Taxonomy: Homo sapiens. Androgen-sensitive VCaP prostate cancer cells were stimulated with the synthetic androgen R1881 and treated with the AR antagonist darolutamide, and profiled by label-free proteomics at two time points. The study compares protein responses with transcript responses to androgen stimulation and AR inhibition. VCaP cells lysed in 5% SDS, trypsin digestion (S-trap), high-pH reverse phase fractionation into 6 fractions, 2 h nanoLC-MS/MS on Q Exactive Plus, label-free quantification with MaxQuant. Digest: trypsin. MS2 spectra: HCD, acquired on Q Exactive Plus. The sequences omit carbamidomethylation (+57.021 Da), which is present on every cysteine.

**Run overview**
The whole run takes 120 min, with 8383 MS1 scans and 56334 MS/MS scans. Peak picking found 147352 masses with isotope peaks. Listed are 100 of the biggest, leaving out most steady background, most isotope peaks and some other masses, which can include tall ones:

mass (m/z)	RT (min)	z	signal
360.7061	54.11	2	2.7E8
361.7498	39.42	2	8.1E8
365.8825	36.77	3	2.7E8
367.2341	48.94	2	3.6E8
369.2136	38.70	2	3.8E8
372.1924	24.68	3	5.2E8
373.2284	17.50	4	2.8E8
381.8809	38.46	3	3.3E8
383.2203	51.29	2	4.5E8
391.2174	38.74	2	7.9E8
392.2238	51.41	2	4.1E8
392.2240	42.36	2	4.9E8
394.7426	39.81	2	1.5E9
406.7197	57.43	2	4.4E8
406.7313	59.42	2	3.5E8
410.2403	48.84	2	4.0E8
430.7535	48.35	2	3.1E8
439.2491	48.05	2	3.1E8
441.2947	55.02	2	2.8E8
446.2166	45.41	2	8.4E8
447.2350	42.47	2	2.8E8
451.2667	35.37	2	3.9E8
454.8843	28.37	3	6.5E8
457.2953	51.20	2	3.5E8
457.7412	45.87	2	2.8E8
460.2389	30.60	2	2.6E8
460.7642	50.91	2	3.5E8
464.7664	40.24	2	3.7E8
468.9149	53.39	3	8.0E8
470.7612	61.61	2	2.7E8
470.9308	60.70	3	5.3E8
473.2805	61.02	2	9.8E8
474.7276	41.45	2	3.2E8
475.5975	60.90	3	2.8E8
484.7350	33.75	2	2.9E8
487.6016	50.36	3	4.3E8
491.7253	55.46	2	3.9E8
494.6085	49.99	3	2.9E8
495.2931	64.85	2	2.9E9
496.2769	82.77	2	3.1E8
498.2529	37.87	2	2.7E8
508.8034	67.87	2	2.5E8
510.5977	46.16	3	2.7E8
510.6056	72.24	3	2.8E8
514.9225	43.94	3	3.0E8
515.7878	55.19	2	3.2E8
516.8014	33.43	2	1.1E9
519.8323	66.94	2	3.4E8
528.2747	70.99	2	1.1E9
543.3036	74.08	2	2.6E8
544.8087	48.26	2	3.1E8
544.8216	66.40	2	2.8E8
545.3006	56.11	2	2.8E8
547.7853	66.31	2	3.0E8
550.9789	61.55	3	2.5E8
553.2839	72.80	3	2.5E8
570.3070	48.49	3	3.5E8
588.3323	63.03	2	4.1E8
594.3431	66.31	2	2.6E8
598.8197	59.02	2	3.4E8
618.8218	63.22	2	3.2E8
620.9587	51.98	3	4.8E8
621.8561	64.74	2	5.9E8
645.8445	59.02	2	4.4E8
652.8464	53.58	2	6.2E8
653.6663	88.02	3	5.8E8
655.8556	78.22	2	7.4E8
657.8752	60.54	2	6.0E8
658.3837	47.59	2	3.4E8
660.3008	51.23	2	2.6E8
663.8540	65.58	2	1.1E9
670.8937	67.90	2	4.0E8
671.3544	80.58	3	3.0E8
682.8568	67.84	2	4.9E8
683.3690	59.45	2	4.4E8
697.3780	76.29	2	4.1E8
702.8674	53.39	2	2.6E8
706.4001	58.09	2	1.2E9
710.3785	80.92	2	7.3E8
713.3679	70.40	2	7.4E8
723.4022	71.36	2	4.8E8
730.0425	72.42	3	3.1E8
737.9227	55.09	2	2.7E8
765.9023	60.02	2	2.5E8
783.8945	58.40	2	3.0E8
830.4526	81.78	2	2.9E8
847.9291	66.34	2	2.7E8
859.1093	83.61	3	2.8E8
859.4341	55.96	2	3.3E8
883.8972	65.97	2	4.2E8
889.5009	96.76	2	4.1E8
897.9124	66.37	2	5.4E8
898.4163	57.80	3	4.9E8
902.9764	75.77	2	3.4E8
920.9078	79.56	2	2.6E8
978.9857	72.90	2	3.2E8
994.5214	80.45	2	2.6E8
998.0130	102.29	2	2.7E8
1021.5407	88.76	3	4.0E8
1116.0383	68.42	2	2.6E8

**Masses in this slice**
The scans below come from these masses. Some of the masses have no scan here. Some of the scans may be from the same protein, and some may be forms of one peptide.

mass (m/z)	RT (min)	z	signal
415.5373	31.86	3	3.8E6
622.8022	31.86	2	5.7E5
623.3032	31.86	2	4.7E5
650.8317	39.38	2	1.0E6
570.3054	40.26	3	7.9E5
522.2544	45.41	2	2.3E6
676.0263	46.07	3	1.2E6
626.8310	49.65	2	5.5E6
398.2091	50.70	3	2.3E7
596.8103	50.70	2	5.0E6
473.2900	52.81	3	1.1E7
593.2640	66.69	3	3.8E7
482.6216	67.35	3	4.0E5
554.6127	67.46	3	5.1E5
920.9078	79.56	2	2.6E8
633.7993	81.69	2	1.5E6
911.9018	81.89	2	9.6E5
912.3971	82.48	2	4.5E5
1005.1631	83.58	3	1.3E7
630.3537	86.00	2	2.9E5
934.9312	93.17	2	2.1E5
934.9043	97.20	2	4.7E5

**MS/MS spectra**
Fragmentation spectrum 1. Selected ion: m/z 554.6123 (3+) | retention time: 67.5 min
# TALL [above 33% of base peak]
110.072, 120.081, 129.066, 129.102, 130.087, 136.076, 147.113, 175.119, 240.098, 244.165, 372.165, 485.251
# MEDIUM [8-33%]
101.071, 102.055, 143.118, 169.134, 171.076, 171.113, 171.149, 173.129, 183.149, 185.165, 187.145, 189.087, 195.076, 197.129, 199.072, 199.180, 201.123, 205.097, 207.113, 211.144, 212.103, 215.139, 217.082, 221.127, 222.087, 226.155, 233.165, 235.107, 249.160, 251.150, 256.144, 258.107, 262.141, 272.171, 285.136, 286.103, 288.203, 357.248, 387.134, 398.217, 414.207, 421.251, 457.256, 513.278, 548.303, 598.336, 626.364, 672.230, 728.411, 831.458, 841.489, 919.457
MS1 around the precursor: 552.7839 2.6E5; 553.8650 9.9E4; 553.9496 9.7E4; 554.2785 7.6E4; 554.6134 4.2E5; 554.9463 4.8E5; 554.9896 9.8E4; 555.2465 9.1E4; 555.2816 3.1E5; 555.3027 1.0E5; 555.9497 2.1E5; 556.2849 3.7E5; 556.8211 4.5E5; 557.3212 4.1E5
Marked peaks:
  120.081 imm F
  110.072 imm H
  129.102 y_1-H2O+
  244.165 y_2+
  147.113 y_1+
  485.251 int(LSFH)
  240.098 b_2-H2O+
  372.165 int(SFH)
  130.087 y_1-NH3+
  728.411 y_6+
  102.055 a_1+
  841.489 y_7+
  387.134 b_3-H2O+
  398.217 int(FHI)
  101.071 imm Q
  357.248 y_3+
  258.107 b_2+
  421.251 y_7++
  226.155 y_2-H2O+
Possible peptides: {"EQM(ox)SESILSFHIPK": "90%"}
Protein: Inositol polyphosphate 4-phosphatase type II (INPP4B, O15327)

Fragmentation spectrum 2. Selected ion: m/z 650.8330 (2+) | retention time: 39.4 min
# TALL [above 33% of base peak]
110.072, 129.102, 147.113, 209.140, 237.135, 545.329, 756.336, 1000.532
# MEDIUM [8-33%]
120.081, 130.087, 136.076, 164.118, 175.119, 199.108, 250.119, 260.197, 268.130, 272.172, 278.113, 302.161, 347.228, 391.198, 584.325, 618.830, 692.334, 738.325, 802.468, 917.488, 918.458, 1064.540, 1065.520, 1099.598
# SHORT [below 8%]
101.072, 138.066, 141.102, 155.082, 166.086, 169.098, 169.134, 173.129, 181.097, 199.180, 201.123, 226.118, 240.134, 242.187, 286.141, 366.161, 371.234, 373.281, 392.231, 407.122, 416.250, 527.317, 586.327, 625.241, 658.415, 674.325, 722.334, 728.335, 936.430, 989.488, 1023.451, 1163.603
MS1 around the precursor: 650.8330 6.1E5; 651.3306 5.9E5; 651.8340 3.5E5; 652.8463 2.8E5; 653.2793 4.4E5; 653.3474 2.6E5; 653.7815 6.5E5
Marked peaks:
  209.140 a_2+
  110.072 imm H
  237.135 b_2+
  545.329 y_5+
  129.102 y_1-H2O+
  147.113 y_1+
  1000.532 y_10-CH4SO+
  756.336 b_7+
  130.087 y_1-NH3+
  738.325 b_7-H2O+
  802.468 y_8+
  1064.540 y_10+
  260.197 y_2+
  347.228 y_3+
  917.488 y_9+
  618.830 precursor-CH4SO++
  268.130 int(PTS-H2O)
  692.334 b_7-CH4SO+
  1099.598 y_11-CH4SO+
  199.108 int(PT)
  658.415 y_6+
  527.317 y_5-H2O+
  181.097 int(PT-H2O)
  201.123 int(SL)
  1023.451 b_10-H2O+
  173.129 int(SL-CO)
  728.335 a_7+
  1163.603 y_11+
  242.187 y_2-H2O+
  936.430 b_9-H2O+
  286.141 int(PTS)
  407.122 int(M(ox)DGS)
  625.241 b_6-H2O+
  366.161 b_3-H2O+
Possible peptides: {"HVM(ox)DGSLPTSLK": "99%"}
Protein: E3 ubiquitin-protein ligase HUWE1 (HUWE1, Q7Z6Z7)

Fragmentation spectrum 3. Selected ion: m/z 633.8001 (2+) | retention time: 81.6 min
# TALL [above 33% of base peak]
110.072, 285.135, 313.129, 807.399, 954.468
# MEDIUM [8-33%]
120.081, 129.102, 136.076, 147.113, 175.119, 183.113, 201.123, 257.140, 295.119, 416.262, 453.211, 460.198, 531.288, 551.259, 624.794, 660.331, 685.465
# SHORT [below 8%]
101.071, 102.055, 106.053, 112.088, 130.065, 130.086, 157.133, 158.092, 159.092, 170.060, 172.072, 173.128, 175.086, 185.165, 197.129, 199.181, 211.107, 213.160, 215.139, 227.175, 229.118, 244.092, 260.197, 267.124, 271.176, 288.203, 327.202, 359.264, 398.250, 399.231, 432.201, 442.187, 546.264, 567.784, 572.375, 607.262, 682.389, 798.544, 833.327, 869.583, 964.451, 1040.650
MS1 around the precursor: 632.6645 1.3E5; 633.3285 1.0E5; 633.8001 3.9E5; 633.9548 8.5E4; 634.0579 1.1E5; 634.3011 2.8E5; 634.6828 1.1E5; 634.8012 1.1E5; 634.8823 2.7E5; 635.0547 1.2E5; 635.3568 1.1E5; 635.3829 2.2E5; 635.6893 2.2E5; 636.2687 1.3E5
Marked peaks:
  110.072 imm H
  313.129 b_2+
  954.468 y_7+
  807.399 y_6+
  285.135 a_2+
  416.262 y_3+
  295.119 b_2-H2O+
  120.081 imm F
  175.119 y_1+
  660.331 y_5+
  257.140 y_4-H2O++
  531.288 y_4+
  460.198 b_3+
  624.794 precursor-H2O++
  288.203 y_2+
  158.092 y_1-NH3+
  102.055 imm E
  442.187 b_3-H2O+
  546.264 y_8++
  432.201 a_3+
  101.071 imm Q
  244.092 int(DQ)
  398.250 y_3-H2O+
  112.088 imm R-NH3
  271.176 y_2-NH3+
  833.327 b_6-H2O+
  607.262 b_4+
  399.231 y_3-NH3+
Possible peptides: {"(fo)-FHFFEDQLR": "90%"}
Protein: OCIA domain-containing protein 2 (OCIAD2, Q56VL3)

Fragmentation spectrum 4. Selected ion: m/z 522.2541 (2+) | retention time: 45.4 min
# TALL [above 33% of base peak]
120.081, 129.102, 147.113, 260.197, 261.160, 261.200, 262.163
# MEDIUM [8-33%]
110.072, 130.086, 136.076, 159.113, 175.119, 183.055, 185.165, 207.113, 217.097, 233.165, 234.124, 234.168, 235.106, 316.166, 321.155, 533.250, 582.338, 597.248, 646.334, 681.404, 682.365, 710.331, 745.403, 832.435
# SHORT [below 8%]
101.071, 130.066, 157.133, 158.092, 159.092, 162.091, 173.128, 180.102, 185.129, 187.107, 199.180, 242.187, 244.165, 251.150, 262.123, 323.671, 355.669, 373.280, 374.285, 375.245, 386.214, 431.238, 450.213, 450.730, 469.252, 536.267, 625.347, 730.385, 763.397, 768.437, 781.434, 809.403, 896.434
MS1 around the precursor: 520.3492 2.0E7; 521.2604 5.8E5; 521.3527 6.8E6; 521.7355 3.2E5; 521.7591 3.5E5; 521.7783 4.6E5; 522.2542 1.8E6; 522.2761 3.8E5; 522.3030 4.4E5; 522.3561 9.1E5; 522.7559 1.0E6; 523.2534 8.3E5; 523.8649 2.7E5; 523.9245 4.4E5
Marked peaks:
  120.081 imm F
  646.334 y_5-CH4SO+
  175.119 y_1+
  533.250 y_4-CH4SO+
  207.113 a_2+
  710.331 y_5+
  235.106 b_2+
  217.097 b_2-H2O+
  597.248 y_4+
  745.403 y_6-CH4SO+
  316.166 b_3-H2O+
  832.435 y_7-CH4SO+
  450.213 y_3+
  896.434 y_7+
  355.669 y_5++
  809.403 y_6+
  386.214 y_3-CH4SO+
  158.092 y_1-NH3+
  101.071 imm Q
  323.671 y_5-CH4SO++
Possible peptides: {"FSVLM(ox)QM(ox)R": "99%"}
Protein: Tudor-interacting repair regulator protein (NUDT16L1, Q9BRJ7)

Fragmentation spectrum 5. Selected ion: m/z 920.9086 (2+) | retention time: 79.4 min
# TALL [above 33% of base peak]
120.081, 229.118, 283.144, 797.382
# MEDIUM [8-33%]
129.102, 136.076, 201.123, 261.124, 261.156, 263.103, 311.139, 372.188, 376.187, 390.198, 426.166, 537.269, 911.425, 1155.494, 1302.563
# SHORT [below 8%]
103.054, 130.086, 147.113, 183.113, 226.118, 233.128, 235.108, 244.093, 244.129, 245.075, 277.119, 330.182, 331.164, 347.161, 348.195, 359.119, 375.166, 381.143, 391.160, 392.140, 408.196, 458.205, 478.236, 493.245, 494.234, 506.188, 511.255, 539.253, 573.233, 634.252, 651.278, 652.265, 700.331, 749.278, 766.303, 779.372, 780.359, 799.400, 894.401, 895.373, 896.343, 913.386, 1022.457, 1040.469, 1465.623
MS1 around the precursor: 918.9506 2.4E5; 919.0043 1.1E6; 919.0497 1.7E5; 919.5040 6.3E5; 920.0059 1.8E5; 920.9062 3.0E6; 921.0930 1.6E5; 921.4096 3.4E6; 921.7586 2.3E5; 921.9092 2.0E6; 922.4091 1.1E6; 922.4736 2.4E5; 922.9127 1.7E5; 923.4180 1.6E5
Marked peaks:
  120.081 imm F
  229.118 b_2+
  797.382 y_6+
  283.144 int(FY-CO)
  376.187 b_3+
  136.076 imm Y
  537.269 y_4+
  261.156 y_2+
  426.166 int(DFY)
  1302.563 y_10+
  311.139 int(FY)
  1155.494 y_9+
  263.103 int(DF)
  372.188 y_3-H2O+
  201.123 a_2+
  129.102 y_1-H2O+
  911.425 y_7+
  390.198 y_3+
  261.124 int(PY)
  1040.469 y_8+
  235.108 int(DF-CO)
  511.255 a_4+
  780.359 y_6-NH3+
  147.113 y_1+
  651.278 int(PYFEN)
  233.128 int(PY-CO)
  1465.623 y_11+
  244.129 y_2-NH3+
  359.119 int(DEN)
  700.331 y_5+
  506.188 int(FDEN)
  573.233 int(DFYF)
  277.119 int(FE)
  539.253 b_4+
  779.372 y_6-H2O+
  130.086 y_1-NH3+
  375.166 int(NPY)
  245.075 int(DE)
  244.093 int(EN)
  894.401 y_7-NH3+
  458.205 int(FYF)
  391.160 int(FEN)
  348.195 a_3+
  1022.457 y_8-H2O+
Possible peptides: {"IDFYFDENPYFENK": "99%"}
Protein: Protein SET (SET, Q01105) (or a close relative)

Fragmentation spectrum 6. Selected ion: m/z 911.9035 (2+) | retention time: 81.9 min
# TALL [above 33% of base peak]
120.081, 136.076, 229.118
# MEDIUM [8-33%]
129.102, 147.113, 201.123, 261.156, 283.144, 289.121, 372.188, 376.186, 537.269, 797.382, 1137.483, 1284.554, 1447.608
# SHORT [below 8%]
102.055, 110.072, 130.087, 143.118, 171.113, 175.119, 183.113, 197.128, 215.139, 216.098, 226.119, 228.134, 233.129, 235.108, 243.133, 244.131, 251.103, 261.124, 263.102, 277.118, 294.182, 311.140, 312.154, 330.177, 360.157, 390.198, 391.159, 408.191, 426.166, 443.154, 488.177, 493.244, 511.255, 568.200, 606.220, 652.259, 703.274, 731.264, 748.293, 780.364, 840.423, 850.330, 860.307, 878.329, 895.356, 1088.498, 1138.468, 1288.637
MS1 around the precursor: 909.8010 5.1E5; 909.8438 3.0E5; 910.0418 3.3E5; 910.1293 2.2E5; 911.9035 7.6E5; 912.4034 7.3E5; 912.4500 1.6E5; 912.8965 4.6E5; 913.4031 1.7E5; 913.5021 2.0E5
Compared with scan 5, this peptide measures about 18.01 Da lighter. The peaks in common include scan 5's b_2+, b_3+, y_1+, y_2+, y_3+, y_4+ and y_6+. Moved by the same mass: that scan's y_9+ to 1137.483, y_10+ to 1284.554, y_11+ to 1447.608.
Marked peaks:
  120.081 imm F
  136.076 imm Y
  229.118 b_2+
  283.144 int(FY-CO)
  797.382 y_6+
  1284.554 y_10+
  376.186 b_3+
  537.269 y_4+
  129.102 y_1-H2O+
  261.156 y_2+
  201.123 a_2+
  147.113 y_1+
  1137.483 y_9+
  372.188 y_3-H2O+
  1447.608 y_11+
  311.140 int(FY)
  235.108 int(DF-CO)
  390.198 y_3+
  261.124 int(PY)
  233.129 int(PY-CO)
  263.102 int(DF)
  130.087 y_1-NH3+
  488.177 int(FD(-h2o)EN)
  426.166 int(DFY)
  408.191 int(PYF)
  102.055 imm E
  244.131 y_2-NH3+
  391.159 int(FEN)
  277.118 int(FE)
Possible peptides: {"IDFYFD(-h2o)ENPYFENK": "75%", "IDFYFDE(-h2o)NPYFENK": "15%"}
Too few site-determining ions to place the modification firmly.
Protein: Protein SET (SET, Q01105) (or a close relative)

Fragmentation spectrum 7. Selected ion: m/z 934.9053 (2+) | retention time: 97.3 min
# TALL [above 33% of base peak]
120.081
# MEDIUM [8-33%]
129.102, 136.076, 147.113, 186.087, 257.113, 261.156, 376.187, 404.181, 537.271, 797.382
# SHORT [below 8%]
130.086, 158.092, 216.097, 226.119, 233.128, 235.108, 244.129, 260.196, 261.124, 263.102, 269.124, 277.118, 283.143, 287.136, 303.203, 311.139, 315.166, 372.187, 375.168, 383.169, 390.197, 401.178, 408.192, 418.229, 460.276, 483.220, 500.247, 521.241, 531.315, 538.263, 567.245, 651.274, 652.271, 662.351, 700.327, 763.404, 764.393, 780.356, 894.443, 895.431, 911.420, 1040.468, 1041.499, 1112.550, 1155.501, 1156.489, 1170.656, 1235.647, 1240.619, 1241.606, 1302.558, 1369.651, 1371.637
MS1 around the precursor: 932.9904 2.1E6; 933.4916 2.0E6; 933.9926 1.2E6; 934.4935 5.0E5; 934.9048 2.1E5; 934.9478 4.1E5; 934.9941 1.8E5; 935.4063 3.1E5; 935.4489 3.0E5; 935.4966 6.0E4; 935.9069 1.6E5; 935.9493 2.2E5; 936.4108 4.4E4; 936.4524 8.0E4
Relative to scan 5, the neutral mass is about 27.99 Da heavier. Recurring here: that scan's y_3+, y_4+, y_5+, y_6+, y_7+, y_8+, y_9+ and y_10+. Shifted by that mass: that scan's b_2+ to 257.113, b_3+ to 404.181, b_4+ to 567.245.
Marked peaks:
  120.081 imm F
  404.181 b_3+
  797.382 y_6+
  376.187 a_3+
  537.271 y_4+
  261.156 y_2+
  257.113 b_2+
  136.076 imm Y
  129.102 y_1-H2O+
  147.113 y_1+
  372.187 y_3-H2O+
  567.245 b_4+
  283.143 int(FY-CO)
  1302.558 y_10+
  390.197 y_3+
  1155.501 y_9+
  911.420 y_7+
  130.086 y_1-NH3+
  261.124 int(PY)
  311.139 int(FY)
  780.356 y_6-NH3+
  233.128 int(PY-CO)
  1040.468 y_8+
  263.102 int(DF)
  375.168 int(NPY)
  651.274 int(PYFEN)
  235.108 int(DF-CO)
  244.129 y_2-NH3+
  408.192 int(PYF)
  700.327 y_5+
  277.118 int(FE)
Possible peptides: {"(fo)-IDFYFDENPYFENK": "85%"}
Protein: Protein SET (SET, Q01105) (or a close relative)

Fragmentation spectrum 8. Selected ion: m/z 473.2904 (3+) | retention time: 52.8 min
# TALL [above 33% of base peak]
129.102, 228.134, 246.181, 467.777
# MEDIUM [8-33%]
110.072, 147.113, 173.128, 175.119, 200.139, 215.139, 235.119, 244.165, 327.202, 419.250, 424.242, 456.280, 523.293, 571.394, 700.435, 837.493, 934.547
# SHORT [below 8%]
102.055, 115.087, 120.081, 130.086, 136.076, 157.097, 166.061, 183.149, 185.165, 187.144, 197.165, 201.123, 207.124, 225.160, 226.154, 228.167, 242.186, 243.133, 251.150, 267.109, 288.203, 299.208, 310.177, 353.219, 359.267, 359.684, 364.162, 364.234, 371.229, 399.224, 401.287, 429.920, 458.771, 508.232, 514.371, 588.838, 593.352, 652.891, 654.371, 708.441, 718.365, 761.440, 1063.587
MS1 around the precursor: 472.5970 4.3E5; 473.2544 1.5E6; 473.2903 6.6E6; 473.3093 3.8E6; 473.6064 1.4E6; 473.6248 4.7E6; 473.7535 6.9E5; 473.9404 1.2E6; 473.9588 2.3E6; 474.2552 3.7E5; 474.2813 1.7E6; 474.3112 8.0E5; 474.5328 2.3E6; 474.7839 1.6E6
Marked peaks:
  467.777 y_8++
  700.435 y_6+
  419.250 y_7++
  571.394 y_5+
  934.547 y_8+
  110.072 imm H
  175.119 y_1+
  837.493 y_7+
  523.293 y_9-H2O++
  652.891 y_11++
  242.186 b_2+
  458.771 y_8-H2O++
  401.287 y_3+
  288.203 y_2+
  588.838 y_10++
  102.055 imm E
  364.162 int(EPH)
  371.229 int(KLE)
  225.160 b_2-NH3+
  1063.587 y_9+
  353.219 int(KLE-H2O)
  514.371 y_4+
Possible peptides: {"LKLEPHEGLLLR": "99%"}
Protein: Amino acid transporter heavy chain SLC3A2 (SLC3A2, P08195)

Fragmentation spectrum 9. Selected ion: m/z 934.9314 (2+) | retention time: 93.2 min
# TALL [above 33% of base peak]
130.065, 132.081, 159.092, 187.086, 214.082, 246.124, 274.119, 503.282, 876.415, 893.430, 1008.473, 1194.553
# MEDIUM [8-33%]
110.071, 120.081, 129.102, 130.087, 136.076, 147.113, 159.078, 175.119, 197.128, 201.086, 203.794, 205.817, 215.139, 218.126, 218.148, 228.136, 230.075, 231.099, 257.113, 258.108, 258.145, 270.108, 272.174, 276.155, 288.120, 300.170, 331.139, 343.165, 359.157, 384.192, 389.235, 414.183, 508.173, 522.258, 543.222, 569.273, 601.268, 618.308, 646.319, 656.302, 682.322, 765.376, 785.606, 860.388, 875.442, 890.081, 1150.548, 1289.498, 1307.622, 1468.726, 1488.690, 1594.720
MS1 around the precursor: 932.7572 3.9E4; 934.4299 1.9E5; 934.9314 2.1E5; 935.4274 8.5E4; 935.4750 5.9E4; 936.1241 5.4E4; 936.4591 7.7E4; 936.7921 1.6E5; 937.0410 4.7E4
Marked peaks:
  246.124 a_2+
  274.119 b_2+
  1194.553 y_9+
  1008.473 y_8+
  159.092 imm W
  893.430 y_7+
  876.415 y_7-NH3+
  503.282 y_4+
  129.102 y_1-H2O+
  147.113 y_1+
  258.145 y_2-H2O+
  656.302 b_6-H2O+
  120.081 imm F
  1307.622 y_10+
  270.108 int(GTE-H2O)
  618.308 y_5+
  543.222 b_5-H2O+
  765.376 y_6+
  130.087 y_1-NH3+
  389.235 y_3+
  1594.720 y_13+
  414.183 b_4-H2O+
  159.078 int(GT)
  331.139 b_3+
  875.442 y_7-H2O+
  288.120 int(GTE)
  272.174 int(LW-CO)
  231.099 int(TE)
  276.155 y_2+
  860.388 b_7+
  300.170 int(LW)
  230.075 int(DN)
Possible peptides: {"SWGTELWDQFDNLEK via the M+1 peak": "99%"}
Protein: Formin-binding protein 1 (FNBP1, Q96RU3)

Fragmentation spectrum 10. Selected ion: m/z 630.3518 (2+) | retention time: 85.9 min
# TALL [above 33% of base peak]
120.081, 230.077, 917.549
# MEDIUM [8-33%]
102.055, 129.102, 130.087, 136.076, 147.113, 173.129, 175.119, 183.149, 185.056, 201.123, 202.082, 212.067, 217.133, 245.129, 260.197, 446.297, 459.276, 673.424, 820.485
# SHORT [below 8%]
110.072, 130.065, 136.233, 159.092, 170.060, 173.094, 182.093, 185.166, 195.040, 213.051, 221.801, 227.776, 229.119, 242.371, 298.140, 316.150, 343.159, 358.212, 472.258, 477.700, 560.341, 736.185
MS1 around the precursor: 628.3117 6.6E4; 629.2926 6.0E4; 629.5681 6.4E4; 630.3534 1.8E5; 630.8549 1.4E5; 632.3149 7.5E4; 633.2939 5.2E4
Marked peaks:
  230.077 b_2+
  917.549 y_8+
  120.081 imm F
  202.082 a_2+
  129.102 y_1-H2O+
  212.067 b_2-H2O+
  820.485 y_7+
  673.424 y_6+
  147.113 y_1+
  459.276 y_8++
  245.129 int(PF)
  217.133 int(PF-CO)
  260.197 y_2+
  446.297 y_4+
  130.087 y_1-NH3+
  343.159 b_3+
  560.341 y_5+
  472.258 int(NLPF)
  358.212 int(LPF)
  213.051 b_2-NH3+
Possible peptides: {"DNLPFLNSVLK": "99%"}
Protein: Inositol polyphosphate 4-phosphatase type II (INPP4B, O15327)

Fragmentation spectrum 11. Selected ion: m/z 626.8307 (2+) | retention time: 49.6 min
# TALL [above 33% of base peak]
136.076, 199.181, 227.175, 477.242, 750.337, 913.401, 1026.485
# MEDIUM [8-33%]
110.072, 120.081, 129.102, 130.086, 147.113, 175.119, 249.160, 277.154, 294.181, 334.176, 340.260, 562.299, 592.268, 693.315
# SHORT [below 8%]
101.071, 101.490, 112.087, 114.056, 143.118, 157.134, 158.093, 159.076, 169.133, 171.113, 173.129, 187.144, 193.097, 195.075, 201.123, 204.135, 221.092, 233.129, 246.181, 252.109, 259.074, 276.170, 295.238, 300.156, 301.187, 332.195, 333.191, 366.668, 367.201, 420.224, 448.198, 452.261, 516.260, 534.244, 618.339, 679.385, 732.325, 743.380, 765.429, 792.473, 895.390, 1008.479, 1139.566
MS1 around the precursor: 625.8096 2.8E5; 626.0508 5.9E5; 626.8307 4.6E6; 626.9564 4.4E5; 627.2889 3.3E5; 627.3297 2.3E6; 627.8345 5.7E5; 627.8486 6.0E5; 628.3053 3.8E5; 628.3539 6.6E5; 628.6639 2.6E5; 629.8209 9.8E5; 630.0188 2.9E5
Marked peaks:
  199.181 a_2+
  227.175 b_2+
  750.337 y_8+
  913.401 y_9+
  1026.485 y_10+
  477.242 y_5+
  136.076 imm Y
  249.160 int(LY-CO)
  175.119 y_1+
  340.260 b_3+
  693.315 y_7+
  334.176 int(LYG)
  592.268 y_6+
  277.154 int(LY)
  732.325 y_8-H2O+
  895.390 y_9-H2O+
  221.092 int(YG)
  1008.479 y_10-H2O+
  333.191 y_3+
  1139.566 y_11+
  158.093 y_1-NH3+
  448.198 y_9-H2O++
  112.087 imm R-NH3
  276.170 y_2+
  420.224 y_4+
  159.076 int(GT)
  193.097 int(YG-CO)
  366.668 y_8-H2O++
Possible peptides: {"LILYGTDGSGTR": "99%"}
Protein: Glucosaminyl-phosphatidylinositol-acyltransferase PIGW (PIGW, Q7Z7B1)

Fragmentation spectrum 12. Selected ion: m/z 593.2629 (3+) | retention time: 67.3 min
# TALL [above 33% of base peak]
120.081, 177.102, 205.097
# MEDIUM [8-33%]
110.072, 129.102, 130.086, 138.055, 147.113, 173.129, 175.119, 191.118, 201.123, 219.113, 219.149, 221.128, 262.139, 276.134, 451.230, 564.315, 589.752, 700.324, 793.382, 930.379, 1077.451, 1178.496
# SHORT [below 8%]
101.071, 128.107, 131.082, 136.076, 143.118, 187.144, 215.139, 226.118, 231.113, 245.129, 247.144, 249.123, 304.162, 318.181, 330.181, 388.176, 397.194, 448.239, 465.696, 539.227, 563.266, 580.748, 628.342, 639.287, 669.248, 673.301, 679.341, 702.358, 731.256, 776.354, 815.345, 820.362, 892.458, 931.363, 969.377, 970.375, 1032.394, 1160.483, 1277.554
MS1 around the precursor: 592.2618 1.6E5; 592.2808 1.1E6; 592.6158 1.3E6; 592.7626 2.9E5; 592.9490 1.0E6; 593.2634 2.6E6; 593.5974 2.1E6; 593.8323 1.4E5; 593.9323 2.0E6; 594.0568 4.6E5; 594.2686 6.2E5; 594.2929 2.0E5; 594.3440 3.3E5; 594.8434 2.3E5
Marked peaks:
  120.081 imm F
  451.230 y_3+
  175.119 y_1+
  564.315 y_4+
  679.341 y_5+
  892.458 y_7+
  226.118 y_3++
  304.162 y_2+
Possible peptides: {"FDIEM(ox)SM(ox)RGDIFER": "90%"}
Protein: Neurolysin, mitochondrial (NLN, Q9BYT8)

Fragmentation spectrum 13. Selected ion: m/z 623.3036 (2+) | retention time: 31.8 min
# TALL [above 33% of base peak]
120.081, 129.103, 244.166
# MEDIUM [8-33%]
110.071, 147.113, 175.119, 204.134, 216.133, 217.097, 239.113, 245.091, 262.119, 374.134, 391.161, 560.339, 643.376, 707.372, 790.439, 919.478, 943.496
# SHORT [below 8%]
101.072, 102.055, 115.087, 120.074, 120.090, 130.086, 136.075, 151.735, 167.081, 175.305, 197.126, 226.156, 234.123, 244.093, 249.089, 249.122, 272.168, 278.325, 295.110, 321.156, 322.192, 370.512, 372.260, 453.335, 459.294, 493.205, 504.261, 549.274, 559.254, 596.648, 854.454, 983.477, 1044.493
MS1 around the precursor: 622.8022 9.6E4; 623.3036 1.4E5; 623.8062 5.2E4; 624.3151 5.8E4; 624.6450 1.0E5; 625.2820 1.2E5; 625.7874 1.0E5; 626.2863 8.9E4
Marked peaks:
  120.081 imm F
  129.103 y_1-H2O+
  244.166 y_2+
  262.119 b_2+
  147.113 y_1+
  643.376 y_6-CH4SO+
  707.372 y_6+
  391.161 b_3+
  245.091 b_2-NH3+
  560.339 y_5+
  216.133 int(SK)
  374.134 b_3-NH3+
  130.086 y_1-NH3+
  244.093 int(NE)
  983.477 y_8+
  459.294 y_4+
  102.055 imm E
  226.156 y_2-H2O+
  549.274 y_9++
  234.123 a_2+
  295.110 int(FM(ox))
  249.089 int(M(ox)T)
  372.260 y_3+
Possible peptides: {"FNEFM(ox)TSKPK via the M+1 peak": "99%"}
Protein: Formin-binding protein 1 (FNBP1, Q96RU3)

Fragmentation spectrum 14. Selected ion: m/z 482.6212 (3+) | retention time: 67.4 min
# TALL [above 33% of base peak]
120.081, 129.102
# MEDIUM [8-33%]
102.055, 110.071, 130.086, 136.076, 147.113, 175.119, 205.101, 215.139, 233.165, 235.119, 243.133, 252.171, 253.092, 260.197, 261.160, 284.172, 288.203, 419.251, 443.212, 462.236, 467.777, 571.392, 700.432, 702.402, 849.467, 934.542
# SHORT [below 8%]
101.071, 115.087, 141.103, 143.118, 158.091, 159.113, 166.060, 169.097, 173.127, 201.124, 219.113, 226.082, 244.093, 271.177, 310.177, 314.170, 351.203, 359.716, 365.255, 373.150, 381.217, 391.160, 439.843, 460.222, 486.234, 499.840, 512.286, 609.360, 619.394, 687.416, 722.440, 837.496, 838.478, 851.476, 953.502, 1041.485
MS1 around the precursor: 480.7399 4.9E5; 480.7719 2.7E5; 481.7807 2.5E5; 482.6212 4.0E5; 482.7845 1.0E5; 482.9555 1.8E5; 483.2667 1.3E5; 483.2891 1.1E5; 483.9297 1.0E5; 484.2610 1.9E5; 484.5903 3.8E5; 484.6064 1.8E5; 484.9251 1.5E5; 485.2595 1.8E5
Against scan 8, the neutral mass is about 27.99 Da heavier. Recurring here: scan 8's y_1+, y_2+, y_5+, y_6+, y_7+, y_7++, y_8+ and y_8++.
Marked peaks:
  110.071 imm H
  571.392 y_5+
  175.119 y_1+
  700.432 y_6+
  419.251 y_7++
  467.777 y_8++
  252.171 b_2-H2O+
  934.542 y_8+
  288.203 y_2+
  102.055 imm E
  365.255 b_3-H2O+
  837.496 y_7+
  609.360 b_5+
  271.177 y_2-NH3+
  158.091 y_1-NH3+
Possible peptides: {"(fo)-LKLEPHEGLLLR": "85%"}
Protein: Amino acid transporter heavy chain SLC3A2 (SLC3A2, P08195)

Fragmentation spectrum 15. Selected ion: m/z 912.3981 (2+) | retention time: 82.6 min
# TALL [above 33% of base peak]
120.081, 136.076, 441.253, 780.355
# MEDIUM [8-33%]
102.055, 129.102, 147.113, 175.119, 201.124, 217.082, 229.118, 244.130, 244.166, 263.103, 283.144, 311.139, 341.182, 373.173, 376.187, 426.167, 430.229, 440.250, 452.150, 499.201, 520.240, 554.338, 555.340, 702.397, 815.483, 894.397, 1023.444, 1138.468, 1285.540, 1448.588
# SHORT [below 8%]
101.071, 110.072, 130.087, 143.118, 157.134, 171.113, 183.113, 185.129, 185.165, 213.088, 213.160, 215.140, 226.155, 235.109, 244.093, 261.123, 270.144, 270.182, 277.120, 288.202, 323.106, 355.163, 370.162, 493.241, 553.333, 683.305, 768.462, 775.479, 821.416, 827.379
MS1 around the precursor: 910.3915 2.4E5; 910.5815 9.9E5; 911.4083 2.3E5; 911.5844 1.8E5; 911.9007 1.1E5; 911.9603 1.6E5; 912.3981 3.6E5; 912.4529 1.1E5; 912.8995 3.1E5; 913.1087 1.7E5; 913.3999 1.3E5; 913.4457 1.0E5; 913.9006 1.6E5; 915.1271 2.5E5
Relative to scan 5, the neutral mass is about 17.02 Da lighter. The peaks in common include that scan's b_2+, b_3+ and y_1+. Shifted by that mass: scan 5's y_2+ to 244.130, y_3+ to 373.173, y_4+ to 520.240, y_5+ to 683.305, y_6+ to 780.355.
Marked peaks:
  120.081 imm F
  780.355 y_6+
  136.076 imm Y
  229.118 b_2+
  283.144 int(FY-CO)
  520.240 y_4+
  1285.540 y_10+
  1138.468 y_9+
  376.187 b_3+
  129.102 y_1-H2O+
  147.113 y_1+
  311.139 int(FY)
  201.124 a_2+
  373.173 y_3+
  894.397 y_7+
  1023.444 y_8+
  102.055 imm E
  1448.588 y_11+
  244.130 y_2+
  426.167 int(DFY)
  263.103 int(DF)
  355.163 y_3-H2O+
  235.109 int(DF-CO)
  130.087 y_1-NH3+
  683.305 y_5+
  244.093 int(EN)
  277.120 int(FE)
  261.123 int(PY)
Possible peptides: {"IDFYFDENPYFEN(-nh3)K": "75%"}
Protein: Protein SET (SET, Q01105) (or a close relative), if the peptide is right

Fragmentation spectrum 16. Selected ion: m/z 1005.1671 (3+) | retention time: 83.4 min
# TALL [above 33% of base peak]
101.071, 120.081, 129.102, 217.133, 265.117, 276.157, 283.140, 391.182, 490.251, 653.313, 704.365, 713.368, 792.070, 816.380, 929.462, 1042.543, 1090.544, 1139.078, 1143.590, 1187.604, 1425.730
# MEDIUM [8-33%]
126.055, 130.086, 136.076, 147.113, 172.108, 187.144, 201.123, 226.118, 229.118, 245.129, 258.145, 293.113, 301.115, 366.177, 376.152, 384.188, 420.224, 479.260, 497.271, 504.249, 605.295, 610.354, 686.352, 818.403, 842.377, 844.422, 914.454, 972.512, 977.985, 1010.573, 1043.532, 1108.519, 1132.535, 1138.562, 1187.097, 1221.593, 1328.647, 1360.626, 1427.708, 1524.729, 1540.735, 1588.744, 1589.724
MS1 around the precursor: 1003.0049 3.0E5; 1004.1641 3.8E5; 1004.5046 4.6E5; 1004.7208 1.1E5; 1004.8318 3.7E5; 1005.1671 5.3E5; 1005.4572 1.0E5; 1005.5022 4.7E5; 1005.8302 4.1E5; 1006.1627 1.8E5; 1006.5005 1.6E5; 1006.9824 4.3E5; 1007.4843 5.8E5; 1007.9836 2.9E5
Marked peaks:
  816.380 y_6+
  1425.730 y_12+
  283.140 int(PGQ)
  704.365 b_6+
  653.313 y_5+
  391.182 y_3+
  1090.544 b_20-H2O++
  929.462 y_7+
  129.102 y_1-H2O+
  713.368 y_12++
  276.157 y_2+
  1143.590 y_9+
  490.251 y_4+
  1042.543 y_8+
  101.071 imm Q
  1132.535 b_10+
  147.113 y_1+
  258.145 y_2-H2O+
  1588.744 b_14+
  818.403 b_7+
  136.076 imm Y
  376.152 int(M(ox)DL)
  201.123 int(TV)
  229.118 int(DL)
  504.249 b_4+
  605.295 b_5+
  384.188 int(PGQT)
  497.271 int(PGQTL)
  610.354 int(PGQTLI)
  1540.735 y_13+
  686.352 b_6-H2O+
  130.086 y_1-NH3+
  301.115 int(NGE)
  1360.626 b_12+
Possible peptides: {"KM(ox)DLTVNGEQLDLDPGQTLIYYVDEK": "99%"}
Protein: Epithelial cell adhesion molecule (EPCAM, P16422)

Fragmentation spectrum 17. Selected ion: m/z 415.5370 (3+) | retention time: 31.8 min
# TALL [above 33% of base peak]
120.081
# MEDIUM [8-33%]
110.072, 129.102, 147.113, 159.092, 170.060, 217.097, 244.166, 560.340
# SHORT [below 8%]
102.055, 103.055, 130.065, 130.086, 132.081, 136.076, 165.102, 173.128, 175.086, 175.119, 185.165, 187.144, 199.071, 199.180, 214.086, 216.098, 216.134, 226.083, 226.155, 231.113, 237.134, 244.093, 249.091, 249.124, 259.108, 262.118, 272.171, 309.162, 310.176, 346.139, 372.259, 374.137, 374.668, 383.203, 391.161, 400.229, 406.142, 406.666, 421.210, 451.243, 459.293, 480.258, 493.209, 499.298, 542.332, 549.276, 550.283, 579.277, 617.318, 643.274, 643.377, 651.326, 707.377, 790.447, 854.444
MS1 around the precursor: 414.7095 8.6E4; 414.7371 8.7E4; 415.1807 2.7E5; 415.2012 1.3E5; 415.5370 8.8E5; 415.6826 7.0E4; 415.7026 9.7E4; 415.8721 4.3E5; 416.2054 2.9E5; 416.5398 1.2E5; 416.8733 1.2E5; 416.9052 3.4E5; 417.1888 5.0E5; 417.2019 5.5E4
Marked peaks:
  120.081 imm F
  129.102 y_1-H2O+
  244.166 y_2+
  560.340 y_5+
  147.113 y_1+
  130.086 y_1-NH3+
  226.155 y_2-H2O+
  643.377 y_6-CH4SO+
  459.293 y_4+
  244.093 int(NE)
  216.098 int(NE-CO)
  391.161 b_3+
  262.118 b_2+
  707.377 y_6+
  790.447 y_7-CH4SO+
  216.134 int(SK)
  372.259 y_3+
  226.083 int(NE-H2O)
  374.137 b_3-NH3+
  102.055 imm E
  854.444 y_7+
  542.332 y_5-H2O+
  249.091 int(M(ox)T)
Possible peptides: {"FNEFM(ox)TSKPK": "99%"}
Protein: Formin-binding protein 1 (FNBP1, Q96RU3)

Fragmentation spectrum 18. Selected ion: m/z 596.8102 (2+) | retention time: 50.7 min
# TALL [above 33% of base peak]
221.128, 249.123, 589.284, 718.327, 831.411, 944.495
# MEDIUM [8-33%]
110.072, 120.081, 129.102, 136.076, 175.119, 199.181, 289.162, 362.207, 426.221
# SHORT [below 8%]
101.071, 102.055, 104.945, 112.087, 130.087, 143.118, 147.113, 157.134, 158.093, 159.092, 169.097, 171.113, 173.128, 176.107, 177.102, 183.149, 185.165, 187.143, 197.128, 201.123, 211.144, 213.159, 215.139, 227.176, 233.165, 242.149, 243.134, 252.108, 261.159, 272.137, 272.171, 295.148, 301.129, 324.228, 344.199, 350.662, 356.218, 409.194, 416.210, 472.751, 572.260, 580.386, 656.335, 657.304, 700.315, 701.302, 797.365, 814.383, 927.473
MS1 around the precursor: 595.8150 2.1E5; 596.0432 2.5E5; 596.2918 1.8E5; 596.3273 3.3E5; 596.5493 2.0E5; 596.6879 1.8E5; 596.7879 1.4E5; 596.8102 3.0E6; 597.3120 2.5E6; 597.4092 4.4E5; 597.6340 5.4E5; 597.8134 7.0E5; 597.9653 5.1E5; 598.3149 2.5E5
Marked peaks:
  221.128 a_2+
  249.123 b_2+
  831.411 y_6+
  718.327 y_5+
  944.495 y_7+
  589.284 y_4+
  120.081 imm F
  175.119 y_1+
  110.072 imm H
  362.207 b_3+
  136.076 imm Y
  426.221 y_3+
  199.181 int(LL-CO)
  289.162 y_2+
  227.176 int(LL)
  416.210 y_6++
  233.165 int(FL-CO)
  700.315 y_5-H2O+
  409.194 y_3-NH3+
  261.159 int(FL)
  927.473 y_7-NH3+
  572.260 y_4-NH3+
  814.383 y_6-NH3+
  701.302 y_5-NH3+
  472.751 y_7++
  215.139 int(LE-CO)
  350.662 y_5-H2O++
  301.129 int(YH)
  243.134 int(LE)
  158.093 y_1-NH3+
  102.055 imm E
  344.199 b_3-H2O+
  112.087 imm R-NH3
  272.137 y_2-NH3+
  252.108 int(HN)
  295.148 y_4++
  356.218 int(LLE)
Possible peptides: {"TFLLEYHNR": "99%"}
Protein: Sorting nexin-6 (SNX6, Q9UNH7)

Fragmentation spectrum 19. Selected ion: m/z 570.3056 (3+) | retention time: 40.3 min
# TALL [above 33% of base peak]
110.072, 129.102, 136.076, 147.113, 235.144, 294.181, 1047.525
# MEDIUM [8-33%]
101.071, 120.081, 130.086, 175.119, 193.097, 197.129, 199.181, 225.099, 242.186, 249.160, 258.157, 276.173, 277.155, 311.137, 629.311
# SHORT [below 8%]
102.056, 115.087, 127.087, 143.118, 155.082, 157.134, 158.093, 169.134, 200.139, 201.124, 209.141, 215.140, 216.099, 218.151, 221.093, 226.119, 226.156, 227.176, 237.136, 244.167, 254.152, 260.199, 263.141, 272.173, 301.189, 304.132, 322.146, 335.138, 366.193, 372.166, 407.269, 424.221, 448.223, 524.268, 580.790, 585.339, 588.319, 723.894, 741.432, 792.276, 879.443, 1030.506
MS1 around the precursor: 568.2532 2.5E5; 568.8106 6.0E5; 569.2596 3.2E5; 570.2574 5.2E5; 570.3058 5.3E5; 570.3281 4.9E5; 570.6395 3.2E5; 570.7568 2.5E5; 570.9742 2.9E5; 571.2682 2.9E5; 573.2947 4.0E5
Marked peaks:
  129.102 y_1-H2O+
  136.076 imm Y
  1047.525 y_10+
  147.113 y_1+
  235.144 a_2+
  120.081 imm F
  130.086 y_1-NH3+
  101.071 imm Q
  218.151 y_2+
  741.432 b_7-H2O+
  1030.506 y_10-NH3+
  588.319 y_11++
  201.124 y_2-NH3+
  723.894 y_14++
  524.268 y_10++
  879.443 y_8+
  200.139 y_2-H2O+
  263.141 b_2+
Possible peptides: {"VYGTIKPAFNQNSAAK": "90%"}
Protein: SH3 and multiple ankyrin repeat domains protein 2 (SHANK2, Q9UPX8)

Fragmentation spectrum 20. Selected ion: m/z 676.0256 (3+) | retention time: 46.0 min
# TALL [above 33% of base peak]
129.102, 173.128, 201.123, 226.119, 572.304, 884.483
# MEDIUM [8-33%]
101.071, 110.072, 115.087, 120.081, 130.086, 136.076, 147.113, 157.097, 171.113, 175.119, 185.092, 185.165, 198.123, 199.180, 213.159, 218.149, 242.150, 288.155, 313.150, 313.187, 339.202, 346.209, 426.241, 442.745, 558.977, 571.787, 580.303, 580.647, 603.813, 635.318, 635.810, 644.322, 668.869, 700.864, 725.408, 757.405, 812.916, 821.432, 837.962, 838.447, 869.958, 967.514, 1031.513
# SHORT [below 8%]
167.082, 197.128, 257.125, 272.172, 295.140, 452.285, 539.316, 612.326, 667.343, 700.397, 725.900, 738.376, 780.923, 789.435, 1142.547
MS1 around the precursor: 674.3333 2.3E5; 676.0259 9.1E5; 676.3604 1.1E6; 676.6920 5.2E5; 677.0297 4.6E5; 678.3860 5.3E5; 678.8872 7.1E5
Marked peaks:
  173.128 a_2+
  201.123 b_2+
  884.483 y_9+
  129.102 y_1-H2O+
  226.119 int(PQ)
  572.304 y_6+
  101.071 imm Q
  757.405 y_14++
  147.113 y_1+
  339.202 int(PQL)
  130.086 y_1-NH3+
  242.150 int(QL)
  700.864 y_13++
  725.408 y_14-CH4SO++
  288.155 b_3+
  157.097 int(SP-CO)
  346.209 y_4+
  837.962 y_16-CH4SO++
  185.092 int(SP)
  635.810 y_12-NH3++
  313.187 int(PSK)
  967.514 y_10-CH4SO+
  218.149 y_2+
  198.123 int(PQ-CO)
  635.318 y_12-H2O++
  821.432 y_15++
  313.150 int(SPQ)
  812.916 y_15-NH3++
  869.958 y_16++
  442.745 y_9++
  644.322 y_12++
  1031.513 y_10+
  295.140 int(SPQ-H2O)
  1142.547 y_11-NH3+
  700.397 y_7+
  257.125 int(QQ)
  789.435 y_15-CH4SO++
  452.285 int(PQLL)
  612.326 y_12-CH4SO++
  167.082 int(SP-H2O)
Possible peptides: {"SLSPQLLQQM(ox)PSKPEGAAK": "99%"}
Protein: SH3 and multiple ankyrin repeat domains protein 2 (SHANK2, Q9UPX8)

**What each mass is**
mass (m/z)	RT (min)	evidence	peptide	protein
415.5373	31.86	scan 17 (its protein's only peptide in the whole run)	FNEFM(ox)TSKPK	FNBP1 (rests on one peptide)
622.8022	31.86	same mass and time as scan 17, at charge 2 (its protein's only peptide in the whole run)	FNEFM(ox)TSKPK	FNBP1 (rests on one peptide)
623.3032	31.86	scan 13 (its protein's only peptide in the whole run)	FNEFM(ox)TSKPK via the M+1 peak	FNBP1 (rests on one peptide)
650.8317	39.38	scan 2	HVM(ox)DGSLPTSLK	HUWE1
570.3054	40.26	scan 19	VYGTIKPAFNQNSAAK	SHANK2
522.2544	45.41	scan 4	FSVLM(ox)QM(ox)R	NUDT16L1
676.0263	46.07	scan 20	SLSPQLLQQM(ox)PSKPEGAAK	SHANK2
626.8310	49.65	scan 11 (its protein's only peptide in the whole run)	LILYGTDGSGTR	PIGW (rests on one peptide)
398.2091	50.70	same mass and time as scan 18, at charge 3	TFLLEYHNR	SNX6
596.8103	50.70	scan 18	TFLLEYHNR	SNX6
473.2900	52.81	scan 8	LKLEPHEGLLLR	SLC3A2
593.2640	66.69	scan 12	FDIEM(ox)SM(ox)RGDIFER	NLN
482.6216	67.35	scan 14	(fo)-LKLEPHEGLLLR	SLC3A2
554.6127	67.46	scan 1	EQM(ox)SESILSFHIPK	INPP4B
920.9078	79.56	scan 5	IDFYFDENPYFENK	SET (or a close relative)
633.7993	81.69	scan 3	(fo)-FHFFEDQLR	OCIAD2
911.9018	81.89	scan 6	IDFYFD(-h2o)ENPYFENK (site uncertain)	SET (or a close relative)
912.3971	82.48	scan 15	IDFYFDENPYFEN(-nh3)K (uncertain)	SET (or a close relative), if the peptide is right
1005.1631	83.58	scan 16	KM(ox)DLTVNGEQLDLDPGQTLIYYVDEK	EPCAM
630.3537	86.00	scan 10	DNLPFLNSVLK	INPP4B
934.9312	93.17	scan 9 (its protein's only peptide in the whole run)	SWGTELWDQFDNLEK via the M+1 peak	FNBP1 (rests on one peptide)
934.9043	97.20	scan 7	(fo)-IDFYFDENPYFENK	SET (or a close relative)

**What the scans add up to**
- Scans 1 and 10: 2 peptides of Inositol polyphosphate 4-phosphatase type II (INPP4B, O15327). These scans cover residues 222-232 and 253-266 of its 924 residues.
- Scans 9, 13 and 17: 2 peptides of Formin-binding protein 1 (FNBP1, Q96RU3). These scans cover residues 2-16 and 371-380 of its 617 residues.
- Scans 19 and 20: 2 peptides of SH3 and multiple ankyrin repeat domains protein 2 (SHANK2, Q9UPX8). These scans cover residues 444-462 and 916-931 of its 1849 residues.